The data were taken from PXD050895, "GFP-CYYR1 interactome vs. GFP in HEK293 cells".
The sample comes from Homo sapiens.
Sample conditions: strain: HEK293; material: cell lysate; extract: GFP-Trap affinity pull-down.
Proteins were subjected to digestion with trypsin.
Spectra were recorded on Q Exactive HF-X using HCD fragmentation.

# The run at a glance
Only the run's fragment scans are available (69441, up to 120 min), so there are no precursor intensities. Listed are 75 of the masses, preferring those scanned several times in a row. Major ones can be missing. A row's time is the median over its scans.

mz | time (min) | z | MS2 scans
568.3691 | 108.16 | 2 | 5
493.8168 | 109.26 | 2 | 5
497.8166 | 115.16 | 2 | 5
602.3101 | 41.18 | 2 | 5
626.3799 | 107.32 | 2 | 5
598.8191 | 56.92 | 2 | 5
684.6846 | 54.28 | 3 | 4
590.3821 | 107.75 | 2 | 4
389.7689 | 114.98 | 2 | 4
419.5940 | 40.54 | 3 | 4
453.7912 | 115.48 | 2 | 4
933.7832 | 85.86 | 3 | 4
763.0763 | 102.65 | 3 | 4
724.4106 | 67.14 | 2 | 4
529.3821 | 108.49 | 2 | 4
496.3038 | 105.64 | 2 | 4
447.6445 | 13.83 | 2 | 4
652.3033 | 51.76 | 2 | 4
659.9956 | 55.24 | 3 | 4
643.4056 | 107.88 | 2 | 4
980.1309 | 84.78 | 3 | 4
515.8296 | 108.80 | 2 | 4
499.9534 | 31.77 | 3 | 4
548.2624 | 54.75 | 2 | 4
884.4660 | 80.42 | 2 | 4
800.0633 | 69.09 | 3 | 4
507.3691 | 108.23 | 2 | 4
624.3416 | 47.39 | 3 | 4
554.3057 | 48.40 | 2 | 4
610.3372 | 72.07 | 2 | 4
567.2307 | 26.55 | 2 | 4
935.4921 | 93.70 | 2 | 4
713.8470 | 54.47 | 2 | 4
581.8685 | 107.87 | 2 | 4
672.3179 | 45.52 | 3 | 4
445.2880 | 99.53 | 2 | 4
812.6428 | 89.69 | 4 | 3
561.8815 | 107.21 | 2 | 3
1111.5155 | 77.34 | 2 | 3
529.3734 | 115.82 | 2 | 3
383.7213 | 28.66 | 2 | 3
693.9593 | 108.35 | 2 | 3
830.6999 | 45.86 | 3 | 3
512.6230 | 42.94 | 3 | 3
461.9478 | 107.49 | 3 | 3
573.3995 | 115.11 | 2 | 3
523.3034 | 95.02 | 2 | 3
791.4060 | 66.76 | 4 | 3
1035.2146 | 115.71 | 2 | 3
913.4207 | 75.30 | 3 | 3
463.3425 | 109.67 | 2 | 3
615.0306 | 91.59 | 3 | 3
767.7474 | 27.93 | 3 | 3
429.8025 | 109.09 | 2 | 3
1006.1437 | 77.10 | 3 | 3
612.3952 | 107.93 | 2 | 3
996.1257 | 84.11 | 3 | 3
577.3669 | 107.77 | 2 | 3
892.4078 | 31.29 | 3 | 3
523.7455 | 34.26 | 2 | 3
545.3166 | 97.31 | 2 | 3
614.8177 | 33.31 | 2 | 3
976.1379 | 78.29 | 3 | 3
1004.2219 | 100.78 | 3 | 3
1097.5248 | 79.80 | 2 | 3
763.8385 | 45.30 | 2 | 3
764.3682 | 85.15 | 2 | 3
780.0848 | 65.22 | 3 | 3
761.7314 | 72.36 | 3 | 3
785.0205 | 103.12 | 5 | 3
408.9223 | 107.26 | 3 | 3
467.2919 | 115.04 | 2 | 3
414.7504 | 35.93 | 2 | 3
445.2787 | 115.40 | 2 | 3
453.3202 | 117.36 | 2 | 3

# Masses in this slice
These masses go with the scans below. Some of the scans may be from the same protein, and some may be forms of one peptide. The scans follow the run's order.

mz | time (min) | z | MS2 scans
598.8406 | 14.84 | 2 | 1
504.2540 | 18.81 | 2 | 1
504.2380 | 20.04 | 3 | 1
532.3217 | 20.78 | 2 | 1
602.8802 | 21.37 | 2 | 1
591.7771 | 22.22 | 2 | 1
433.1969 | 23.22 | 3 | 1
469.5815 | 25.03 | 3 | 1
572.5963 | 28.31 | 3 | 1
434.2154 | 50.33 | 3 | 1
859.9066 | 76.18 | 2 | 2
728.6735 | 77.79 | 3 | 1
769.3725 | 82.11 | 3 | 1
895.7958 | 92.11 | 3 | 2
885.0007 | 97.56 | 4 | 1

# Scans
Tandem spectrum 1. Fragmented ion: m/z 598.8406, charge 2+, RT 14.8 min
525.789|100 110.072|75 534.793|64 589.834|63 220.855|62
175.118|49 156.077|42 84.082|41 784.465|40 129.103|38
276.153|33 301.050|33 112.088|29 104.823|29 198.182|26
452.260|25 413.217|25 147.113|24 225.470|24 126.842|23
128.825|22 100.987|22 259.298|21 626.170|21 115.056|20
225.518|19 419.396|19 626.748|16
Proposed peptides:
* KASRILDHEK: 90%
From: Zinc finger protein 704 (ZNF704, Q6ZNC4)
Marked peaks: 84.082: imm K-NH3, 110.072: imm H, 112.088: imm R-NH3, 129.103: y(1)-H2O, 147.113: y(1), 276.153: y(2), 413.217: y(3), 452.260: b(8)-H2O^2+, 525.789: b(9)^2+, 534.793: y(9)^2+, 589.834: parent-H2O^2+, 784.465: b(7)

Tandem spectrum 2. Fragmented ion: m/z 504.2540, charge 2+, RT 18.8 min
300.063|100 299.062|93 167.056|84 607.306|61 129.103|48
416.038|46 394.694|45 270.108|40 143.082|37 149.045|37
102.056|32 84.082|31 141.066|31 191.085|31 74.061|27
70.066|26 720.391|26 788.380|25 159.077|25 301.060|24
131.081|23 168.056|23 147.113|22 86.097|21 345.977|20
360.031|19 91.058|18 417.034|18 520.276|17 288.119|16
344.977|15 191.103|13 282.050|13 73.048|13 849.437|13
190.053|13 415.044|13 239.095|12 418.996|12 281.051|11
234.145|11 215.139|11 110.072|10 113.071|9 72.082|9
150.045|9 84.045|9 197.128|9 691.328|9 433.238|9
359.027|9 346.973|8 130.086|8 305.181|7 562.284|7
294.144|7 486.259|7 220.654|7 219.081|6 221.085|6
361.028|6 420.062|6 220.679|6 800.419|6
Proposed peptides:
* GTEISSGAASK: 99%
From: Ribonucleoprotein PTB-binding 2 (RAVER2, Q9HCJ3)
Marked peaks: 74.061: imm T, 84.045: imm E-H2O, 84.082: imm K-NH3, 86.097: imm L/I, 102.056: imm E, 129.103: y(1)-H2O, 130.086: y(1)-NH3, 131.081: a(2), 141.066: b(2)-H2O, 147.113: y(1), 159.077: b(2), 234.145: y(2), 270.108: b(3)-H2O, 288.119: b(3), 305.181: y(3), 433.238: y(5), 520.276: y(6), 607.306: y(7), 720.391: y(8), 849.437: y(9)

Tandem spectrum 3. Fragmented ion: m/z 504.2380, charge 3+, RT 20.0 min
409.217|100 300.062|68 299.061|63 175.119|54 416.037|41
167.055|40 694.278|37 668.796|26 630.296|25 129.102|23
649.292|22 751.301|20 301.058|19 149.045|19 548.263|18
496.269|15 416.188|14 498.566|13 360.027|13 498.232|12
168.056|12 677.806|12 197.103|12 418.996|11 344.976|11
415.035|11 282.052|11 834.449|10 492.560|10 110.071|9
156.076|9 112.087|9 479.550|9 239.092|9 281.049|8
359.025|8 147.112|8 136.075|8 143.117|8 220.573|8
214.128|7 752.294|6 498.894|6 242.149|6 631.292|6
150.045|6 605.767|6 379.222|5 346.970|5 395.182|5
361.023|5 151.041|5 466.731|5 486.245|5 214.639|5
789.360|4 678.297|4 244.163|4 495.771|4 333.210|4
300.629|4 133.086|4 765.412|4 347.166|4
Proposed peptides:
* GRSDYDGIGSRGDR: 99%
From: ATP-dependent RNA helicase DDX3X (DDX3X, O00571)
Marked peaks: 112.087: imm R-NH3, 136.075: imm Y, 175.119: y(1), 197.103: b(2)-NH3, 214.128: b(2), 347.166: y(3), 409.217: y(8)^2+, 416.188: b(4), 466.731: y(9)^2+, 486.245: y(4)-NH3, 498.232: parent-H2O^3+, 498.566: parent-NH3^3+, 548.263: y(10)^2+, 630.296: y(6)-NH3, 649.292: y(12)^2+, 668.796: b(13)^2+, 694.278: b(6), 751.301: b(7)

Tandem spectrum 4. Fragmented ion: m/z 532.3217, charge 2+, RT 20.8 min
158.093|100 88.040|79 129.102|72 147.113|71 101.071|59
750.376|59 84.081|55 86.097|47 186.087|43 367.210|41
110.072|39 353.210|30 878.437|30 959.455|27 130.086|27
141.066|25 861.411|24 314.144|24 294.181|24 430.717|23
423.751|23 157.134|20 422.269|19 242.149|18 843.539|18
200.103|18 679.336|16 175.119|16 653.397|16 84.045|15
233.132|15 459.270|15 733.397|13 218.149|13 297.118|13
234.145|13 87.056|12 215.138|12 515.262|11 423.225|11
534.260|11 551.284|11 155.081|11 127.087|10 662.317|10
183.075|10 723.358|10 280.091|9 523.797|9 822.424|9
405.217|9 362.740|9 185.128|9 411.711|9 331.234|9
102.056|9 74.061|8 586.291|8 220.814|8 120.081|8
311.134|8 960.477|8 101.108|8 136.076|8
Proposed peptides:
* AGRTPLHLAK: 90%
From: Ankyrin repeat domain-containing protein 54 (ANKRD54, Q6NXT1)
Marked peaks: 74.061: imm T, 84.081: imm K-NH3, 86.097: imm L/I, 101.071: a(2), 101.108: imm K, 110.072: imm H, 129.102: y(1)-H2O, 130.086: y(1)-NH3, 147.113: y(1), 218.149: y(2), 233.132: b(5)-H2O^2+, 331.234: y(3), 367.210: b(7)^2+, 423.751: b(8)^2+, 459.270: b(9)^2+
Probable co-eluting peptide: NAQAQQEFK/2 at m/z 532.26, with 186.087: b(2), 294.181: y(2), 314.144: b(3), 423.225: y(3), 551.284: y(4), 679.336: y(5), 750.376: y(6), 878.437: y(7)

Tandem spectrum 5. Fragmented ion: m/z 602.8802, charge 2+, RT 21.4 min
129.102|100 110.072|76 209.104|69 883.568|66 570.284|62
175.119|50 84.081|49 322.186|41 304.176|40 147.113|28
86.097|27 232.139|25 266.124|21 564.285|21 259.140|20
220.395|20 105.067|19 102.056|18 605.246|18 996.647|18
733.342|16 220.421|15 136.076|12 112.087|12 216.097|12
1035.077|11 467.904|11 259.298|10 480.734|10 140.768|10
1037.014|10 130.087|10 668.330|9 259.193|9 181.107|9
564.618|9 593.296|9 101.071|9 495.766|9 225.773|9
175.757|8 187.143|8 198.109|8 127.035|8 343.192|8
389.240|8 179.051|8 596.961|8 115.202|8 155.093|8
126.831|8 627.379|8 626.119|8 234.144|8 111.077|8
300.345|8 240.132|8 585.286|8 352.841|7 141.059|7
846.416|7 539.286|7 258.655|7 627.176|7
Proposed peptides:
* HAIPIIKEKR: 25%
From: ATP-dependent RNA helicase DDX3X (DDX3X, O00571), if the peptide is right
Marked peaks: 84.081: imm K-NH3, 86.097: imm L/I, 102.056: imm E, 110.072: imm H, 112.087: imm R-NH3, 175.119: y(1), 181.107: a(2), 209.104: b(2), 304.176: b(3)-H2O, 322.186: b(3), 883.568: y(7), 996.647: y(8)

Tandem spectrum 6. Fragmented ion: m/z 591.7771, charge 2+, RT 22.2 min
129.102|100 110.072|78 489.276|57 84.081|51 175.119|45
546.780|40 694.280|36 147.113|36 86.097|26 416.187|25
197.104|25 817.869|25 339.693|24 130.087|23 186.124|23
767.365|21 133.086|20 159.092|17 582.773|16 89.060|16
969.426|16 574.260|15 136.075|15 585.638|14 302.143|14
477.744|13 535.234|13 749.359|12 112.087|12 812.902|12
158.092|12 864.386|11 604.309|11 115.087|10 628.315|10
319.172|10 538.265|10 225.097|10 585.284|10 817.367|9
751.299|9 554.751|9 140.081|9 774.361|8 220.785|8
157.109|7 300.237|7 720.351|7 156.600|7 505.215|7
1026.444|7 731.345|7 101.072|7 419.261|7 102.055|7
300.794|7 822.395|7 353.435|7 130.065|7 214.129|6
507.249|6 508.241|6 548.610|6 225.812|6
Compared with scan 3, the neutral mass is about 328.15 Da lighter. Recurring here: scan 3's b(2), b(4), b(6), b(7) and y(1).
Proposed peptides:
* GRSDYDGIGSR: 99%
From: ATP-dependent RNA helicase DDX3X (DDX3X, O00571)
Marked peaks: 86.097: imm L/I, 112.087: imm R-NH3, 136.075: imm Y, 157.109: y(1)-H2O, 158.092: y(1)-NH3, 175.119: y(1), 197.104: b(2)-NH3, 214.129: b(2), 302.143: y(3)-NH3, 319.172: y(3), 416.187: b(4), 489.276: y(5), 554.751: y(10)-NH3^2+, 582.773: parent-H2O^2+, 604.309: y(6), 694.280: b(6), 749.359: y(7)-H2O, 751.299: b(7), 767.365: y(7), 864.386: b(8), 969.426: y(9)

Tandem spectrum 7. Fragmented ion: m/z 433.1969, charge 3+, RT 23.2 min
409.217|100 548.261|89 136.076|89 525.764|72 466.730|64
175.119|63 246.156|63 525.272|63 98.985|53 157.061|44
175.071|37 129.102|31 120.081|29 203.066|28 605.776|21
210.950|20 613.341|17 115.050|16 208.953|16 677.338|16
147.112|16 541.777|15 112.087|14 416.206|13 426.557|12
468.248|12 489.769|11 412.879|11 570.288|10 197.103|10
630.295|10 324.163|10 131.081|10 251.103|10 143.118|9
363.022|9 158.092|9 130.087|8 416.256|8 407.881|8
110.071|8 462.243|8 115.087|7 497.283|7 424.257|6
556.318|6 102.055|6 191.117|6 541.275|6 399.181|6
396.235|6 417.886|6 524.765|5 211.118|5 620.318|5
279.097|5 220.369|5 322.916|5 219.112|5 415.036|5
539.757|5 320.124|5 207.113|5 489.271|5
Against scan 3, the neutral mass is about 213.12 Da lighter. Shared peaks include that scan's y(1), y(8)^2+, y(9)^2+ and y(10)^2+. Moved by the same mass: scan 3's b(4) to 203.066 (b(2) here).
Proposed peptides:
* SDYDGIGSRGDR: 99%
From: ATP-dependent RNA helicase DDX3X (DDX3X, O00571)
Marked peaks: 112.087: imm R-NH3, 136.076: imm Y, 158.092: y(1)-NH3, 175.071: a(2), 175.119: y(1), 203.066: b(2), 251.103: int DY-CO, 279.097: int DY, 324.163: y(6)^2+, 409.217: y(8)^2+, 466.730: y(9)^2+, 548.261: y(10)^2+, 605.776: y(11)^2+, 630.295: y(6)-NH3

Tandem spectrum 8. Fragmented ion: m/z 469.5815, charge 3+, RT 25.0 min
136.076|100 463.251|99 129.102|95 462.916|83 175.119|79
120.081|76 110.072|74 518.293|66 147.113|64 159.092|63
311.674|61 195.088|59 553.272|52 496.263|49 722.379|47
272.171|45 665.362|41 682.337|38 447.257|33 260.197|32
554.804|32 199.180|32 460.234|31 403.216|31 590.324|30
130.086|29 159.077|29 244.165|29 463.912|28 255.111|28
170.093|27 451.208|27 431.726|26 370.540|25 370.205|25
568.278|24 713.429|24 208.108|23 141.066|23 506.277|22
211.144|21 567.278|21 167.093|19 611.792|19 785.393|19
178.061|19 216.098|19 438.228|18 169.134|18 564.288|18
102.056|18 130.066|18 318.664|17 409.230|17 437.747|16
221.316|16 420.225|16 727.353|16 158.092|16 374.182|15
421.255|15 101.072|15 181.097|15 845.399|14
Proposed peptides:
* RRPPDNSFYVR: 90%
From: Ubiquitin-conjugating enzyme E2 W (UBE2W, Q96B02)
Marked peaks: 120.081: imm F, 136.076: imm Y, 158.092: y(1)-NH3, 175.119: y(1), 311.674: b(5)^2+, 420.225: y(3)-NH3, 463.912: parent-NH3^3+, 567.278: b(9)^2+, 785.393: y(6)
Probable co-eluting peptide: GGTGFAGSGVK/2 at m/z 469.24, with 147.113: y(1), 216.098: b(3), 447.257: y(5), 518.293: y(6), 665.362: y(7), 722.379: y(8)

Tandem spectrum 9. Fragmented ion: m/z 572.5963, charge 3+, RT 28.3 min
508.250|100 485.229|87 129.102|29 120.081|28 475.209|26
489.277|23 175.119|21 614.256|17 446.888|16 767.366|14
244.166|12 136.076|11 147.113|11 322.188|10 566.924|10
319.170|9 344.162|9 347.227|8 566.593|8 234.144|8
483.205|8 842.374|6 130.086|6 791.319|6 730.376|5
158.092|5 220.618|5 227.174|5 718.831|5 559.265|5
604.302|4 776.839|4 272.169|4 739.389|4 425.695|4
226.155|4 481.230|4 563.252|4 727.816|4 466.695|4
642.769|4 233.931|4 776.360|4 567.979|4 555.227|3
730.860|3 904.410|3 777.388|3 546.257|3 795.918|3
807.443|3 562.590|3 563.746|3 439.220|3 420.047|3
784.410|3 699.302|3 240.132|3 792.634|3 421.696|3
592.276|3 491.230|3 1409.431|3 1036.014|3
Compared with scan 6, the neutral mass is about 533.23 Da heavier. The peaks in common include that scan's y(1), y(3), y(5), y(6) and y(7).
Proposed peptides:
* FDDRGRSDYDGIGSR: 99%
From: ATP-dependent RNA helicase DDX3X (DDX3X, O00571)
Marked peaks: 120.081: imm F, 136.076: imm Y, 158.092: y(1)-NH3, 175.119: y(1), 319.170: y(3), 446.888: y(12)^3+, 466.695: b(8)-NH3^2+, 475.209: b(8)^2+, 485.229: y(13)^3+, 489.277: y(5), 566.593: parent-H2O^3+, 566.924: parent-NH3^3+, 604.302: y(6), 614.256: b(10)^2+, 642.769: b(11)^2+, 699.302: b(12)^2+, 718.831: y(13)-NH3^2+, 727.816: b(13)^2+, 767.366: y(7)

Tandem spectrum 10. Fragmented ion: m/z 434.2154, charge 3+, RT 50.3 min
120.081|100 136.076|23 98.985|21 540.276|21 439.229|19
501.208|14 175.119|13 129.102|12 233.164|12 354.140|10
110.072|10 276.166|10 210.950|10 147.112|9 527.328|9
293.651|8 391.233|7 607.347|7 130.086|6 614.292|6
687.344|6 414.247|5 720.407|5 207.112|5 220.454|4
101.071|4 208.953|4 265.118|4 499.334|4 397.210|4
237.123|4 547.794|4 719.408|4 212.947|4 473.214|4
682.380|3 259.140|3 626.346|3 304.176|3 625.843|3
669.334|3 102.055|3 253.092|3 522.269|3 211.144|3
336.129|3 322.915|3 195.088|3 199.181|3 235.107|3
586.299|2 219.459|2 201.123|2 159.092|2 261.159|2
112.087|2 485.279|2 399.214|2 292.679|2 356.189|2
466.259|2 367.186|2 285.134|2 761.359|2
Proposed peptides:
* TDHFIFTYTR: 99%
From: Leucine-rich repeat-containing protein 42 (LRRC42, Q9Y546)
Marked peaks: 110.072: imm H, 112.087: imm R-NH3, 120.081: imm F, 136.076: imm Y, 175.119: y(1), 233.164: int FI-CO, 237.123: int TY-CO, 253.092: int DH, 259.140: y(2)-NH3, 261.159: int FI, 265.118: int TY, 276.166: y(2), 285.134: int HF, 336.129: b(3)-H2O, 354.140: b(3), 439.229: y(3), 473.214: a(4), 501.208: b(4), 522.269: y(4)-H2O, 540.276: y(4), 586.299: a(5), 614.292: b(5), 669.334: y(5)-H2O, 687.344: y(5), 761.359: b(6)

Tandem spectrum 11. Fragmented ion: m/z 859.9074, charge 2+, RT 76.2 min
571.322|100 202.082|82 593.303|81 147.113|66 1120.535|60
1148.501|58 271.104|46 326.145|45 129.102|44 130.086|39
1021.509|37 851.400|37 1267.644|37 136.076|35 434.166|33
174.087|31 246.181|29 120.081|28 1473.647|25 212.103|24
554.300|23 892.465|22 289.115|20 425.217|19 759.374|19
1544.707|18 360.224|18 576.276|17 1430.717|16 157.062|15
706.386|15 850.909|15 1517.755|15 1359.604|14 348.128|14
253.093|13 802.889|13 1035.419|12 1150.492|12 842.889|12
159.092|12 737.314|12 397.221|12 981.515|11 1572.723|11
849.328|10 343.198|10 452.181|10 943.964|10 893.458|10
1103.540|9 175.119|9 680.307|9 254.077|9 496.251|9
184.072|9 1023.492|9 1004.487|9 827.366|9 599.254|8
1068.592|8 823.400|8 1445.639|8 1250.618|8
Proposed peptides:
* NSLQYSAKEHGMPEK: 85%
From: PHD finger protein 20-like protein 1 (PHF20L1, A8MW92)
Marked peaks: 129.102: y(1)-H2O, 130.086: y(1)-NH3, 136.076: imm Y, 147.113: y(1), 174.087: a(2), 184.072: b(2)-H2O, 202.082: b(2), 425.217: b(4)-H2O, 680.307: y(6)-H2O, 759.374: y(13)^2+, 802.889: y(14)^2+, 827.366: y(7), 850.909: parent-H2O^2+, 851.400: parent-NH3^2+, 892.465: b(8), 1004.487: b(9)-NH3, 1021.509: b(9), 1517.755: y(13), 1544.707: a(14), 1572.723: b(14)

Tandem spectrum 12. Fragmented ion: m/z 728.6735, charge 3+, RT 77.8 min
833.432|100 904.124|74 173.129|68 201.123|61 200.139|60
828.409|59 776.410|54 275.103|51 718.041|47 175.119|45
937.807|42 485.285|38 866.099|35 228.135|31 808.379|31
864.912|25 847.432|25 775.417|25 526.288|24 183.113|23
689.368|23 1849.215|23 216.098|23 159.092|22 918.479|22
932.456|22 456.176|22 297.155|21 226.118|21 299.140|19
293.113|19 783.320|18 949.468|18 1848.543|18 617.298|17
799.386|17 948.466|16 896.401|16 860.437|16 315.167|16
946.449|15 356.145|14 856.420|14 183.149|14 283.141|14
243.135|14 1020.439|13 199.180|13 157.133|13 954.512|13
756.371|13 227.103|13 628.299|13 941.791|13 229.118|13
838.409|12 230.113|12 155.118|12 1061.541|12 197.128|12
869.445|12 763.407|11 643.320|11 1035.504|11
Proposed peptides:
* [Acetyl]-SYYLSSENHLDPGPIYMR: 85%
From: Leucine-rich repeat-containing protein 42 (LRRC42, Q9Y546)
Marked peaks: 175.119: y(1), 275.103: b(2)-H2O, 283.141: y(4)-NH3^2+, 293.113: b(2), 456.176: b(3), 808.379: y(14)^2+, 833.432: y(7), 864.912: y(15)^2+, 946.449: y(16)^2+, 948.466: y(8), 949.468: y(8) M+1, 1061.541: y(9)

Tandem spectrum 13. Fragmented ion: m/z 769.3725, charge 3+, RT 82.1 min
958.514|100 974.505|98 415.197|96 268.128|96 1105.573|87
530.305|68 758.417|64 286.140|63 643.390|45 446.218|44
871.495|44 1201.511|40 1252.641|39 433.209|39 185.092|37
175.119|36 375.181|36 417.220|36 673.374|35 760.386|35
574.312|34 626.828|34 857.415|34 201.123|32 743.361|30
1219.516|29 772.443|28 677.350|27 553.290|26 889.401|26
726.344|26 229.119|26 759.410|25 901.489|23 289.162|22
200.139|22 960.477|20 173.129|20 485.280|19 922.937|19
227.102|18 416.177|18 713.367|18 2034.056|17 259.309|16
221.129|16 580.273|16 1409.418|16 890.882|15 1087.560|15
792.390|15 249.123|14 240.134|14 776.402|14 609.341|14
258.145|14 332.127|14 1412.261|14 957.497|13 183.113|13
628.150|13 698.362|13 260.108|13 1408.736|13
Proposed peptides:
* MFHPNVYADGSICLDILQNR: 99%
From: Ubiquitin-conjugating enzyme E2 B (UBE2B, P63146) (or a close relative)
Marked peaks: 175.119: y(1), 240.134: int GSI-H2O, 258.145: int GSI, 289.162: y(2), 332.127: int CLD, 416.177: b(3), 417.220: y(3), 530.305: y(4), 643.390: y(5), 726.344: b(6), 758.417: y(6), 871.495: y(7), 889.401: b(7), 957.497: y(8)-NH3, 974.505: y(8), 1201.511: b(11)-H2O, 1219.516: b(11)

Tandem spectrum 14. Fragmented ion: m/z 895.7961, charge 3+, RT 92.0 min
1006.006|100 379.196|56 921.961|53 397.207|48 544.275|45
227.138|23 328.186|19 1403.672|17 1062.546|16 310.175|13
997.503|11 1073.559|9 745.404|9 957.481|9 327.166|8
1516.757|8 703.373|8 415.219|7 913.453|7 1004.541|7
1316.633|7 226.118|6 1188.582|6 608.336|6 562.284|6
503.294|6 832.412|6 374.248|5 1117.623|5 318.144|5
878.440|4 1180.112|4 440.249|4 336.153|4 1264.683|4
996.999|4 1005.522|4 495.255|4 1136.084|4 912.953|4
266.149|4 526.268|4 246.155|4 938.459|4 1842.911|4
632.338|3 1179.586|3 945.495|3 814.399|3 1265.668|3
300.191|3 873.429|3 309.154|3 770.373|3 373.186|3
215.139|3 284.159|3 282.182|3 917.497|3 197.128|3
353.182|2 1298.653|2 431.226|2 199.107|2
Proposed peptides:
* [Acetyl]-ALTSFLPAPTQLSQDQLEAEEKAR: 99%
From: SNW domain-containing protein 1 (SNW1, Q13573)
Marked peaks: 197.128: int LT-H2O, 199.107: int PT, 215.139: int LT, 227.138: b(2), 246.155: y(2), 266.149: int PAP, 282.182: int LPA, 300.191: a(3), 309.154: int PTQ-H2O, 310.175: b(3)-H2O, 318.144: int TSF-H2O, 327.166: int PTQ, 328.186: b(3), 336.153: int TSF, 374.248: y(3), 397.207: b(4)-H2O, 415.219: b(4), 440.249: int PTQL, 495.255: int PAPTQ, 503.294: y(4), 544.275: b(5)-H2O, 562.284: b(5), 608.336: int PAPTQL, 632.338: y(5), 703.373: y(6), 814.399: y(7)-H2O, 832.412: y(7), 873.429: y(15)^2+, 912.953: y(16)-H2O^2+, 913.453: y(16)-NH3^2+, 921.961: y(16)^2+, 945.495: y(8), 957.481: y(17)^2+, 996.999: y(18)-H2O^2+, 997.503: y(18)-NH3^2+, 1006.006: y(18)^2+, 1062.546: y(19)^2+, 1073.559: y(9), 1136.084: y(20)^2+, 1179.586: y(21)^2+, 1188.582: y(10), 1264.683: b(12)-H2O, 1265.668: b(12)-NH3, 1316.633: y(11), 1403.672: y(12), 1516.757: y(13), 1842.911: y(16)

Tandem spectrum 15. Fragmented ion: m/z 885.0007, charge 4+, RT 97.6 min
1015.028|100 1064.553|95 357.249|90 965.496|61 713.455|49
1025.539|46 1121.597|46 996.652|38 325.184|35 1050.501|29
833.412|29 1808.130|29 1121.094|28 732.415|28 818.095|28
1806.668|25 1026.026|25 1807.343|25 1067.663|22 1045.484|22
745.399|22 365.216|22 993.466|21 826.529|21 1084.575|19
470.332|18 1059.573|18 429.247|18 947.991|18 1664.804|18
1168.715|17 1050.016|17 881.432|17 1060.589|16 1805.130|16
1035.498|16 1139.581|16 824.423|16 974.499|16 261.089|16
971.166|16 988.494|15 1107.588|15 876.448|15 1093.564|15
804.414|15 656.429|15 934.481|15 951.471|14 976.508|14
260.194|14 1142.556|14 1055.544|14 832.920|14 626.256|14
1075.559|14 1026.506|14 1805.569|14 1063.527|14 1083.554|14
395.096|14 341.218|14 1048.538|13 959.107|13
Proposed peptides:
* FENIHTNNKPGLLGEPPAVVLQTALGIGSVLPLK: 90%
From: Ribonucleoprotein PTB-binding 2 (RAVER2, Q9HCJ3)
Marked peaks: 260.194: y(2), 341.218: int VLQ, 357.249: y(3), 365.216: int PPAV, 470.332: y(4), 656.429: y(6), 713.455: y(7), 824.423: b(15)-NH3^2+, 826.529: y(8), 832.920: b(15)^2+, 881.432: b(16)^2+, 965.496: b(18)^2+, 996.652: y(10), 1015.028: b(19)^2+, 1055.544: b(20)-H2O^2+, 1064.553: b(20)^2+, 1067.663: y(11), 1121.094: b(21)^2+, 1121.597: b(21)^2+ M+1, 1168.715: y(12), 1664.804: b(15)

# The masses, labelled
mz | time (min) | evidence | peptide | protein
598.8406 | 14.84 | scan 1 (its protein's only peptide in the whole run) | KASRILDHEK | ZNF704 (rests on one peptide)
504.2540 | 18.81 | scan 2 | GTEISSGAASK | RAVER2
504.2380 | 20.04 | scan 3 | GRSDYDGIGSRGDR | DDX3X
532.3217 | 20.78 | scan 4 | AGRTPLHLAK | ANKRD54
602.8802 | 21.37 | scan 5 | HAIPIIKEKR (only a guess) | DDX3X, if the peptide is right
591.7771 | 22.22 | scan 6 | GRSDYDGIGSR | DDX3X
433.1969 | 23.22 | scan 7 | SDYDGIGSRGDR | DDX3X
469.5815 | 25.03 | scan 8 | RRPPDNSFYVR | UBE2W
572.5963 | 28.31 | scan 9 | FDDRGRSDYDGIGSR | DDX3X
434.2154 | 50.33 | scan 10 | TDHFIFTYTR | LRRC42
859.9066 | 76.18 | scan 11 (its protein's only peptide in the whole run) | NSLQYSAKEHGMPEK | PHF20L1 (rests on one peptide)
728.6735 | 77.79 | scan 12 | [Acetyl]-SYYLSSENHLDPGPIYMR | LRRC42
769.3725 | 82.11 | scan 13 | MFHPNVYADGSICLDILQNR | UBE2B (or a close relative)
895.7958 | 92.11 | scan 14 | [Acetyl]-ALTSFLPAPTQLSQDQLEAEEKAR | SNW1
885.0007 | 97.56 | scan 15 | FENIHTNNKPGLLGEPPAVVLQTALGIGSVLPLK | RAVER2

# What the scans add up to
- Scans 2 and 15: 2 peptides of Ribonucleoprotein PTB-binding 2 (RAVER2, Q9HCJ3). These scans cover residues 425-458 and 554-564 of its 691 residues.
- Scans 3, 6, 7 and 9: 4 peptides of ATP-dependent RNA helicase DDX3X (DDX3X, O00571). These scans cover residues 96-113 of its 662 residues. Scan 5 may belong here too.
- Scans 10 and 12: 2 peptides of Leucine-rich repeat-containing protein 42 (LRRC42, Q9Y546). These scans cover residues 2-19 and 69-78 of its 428 residues.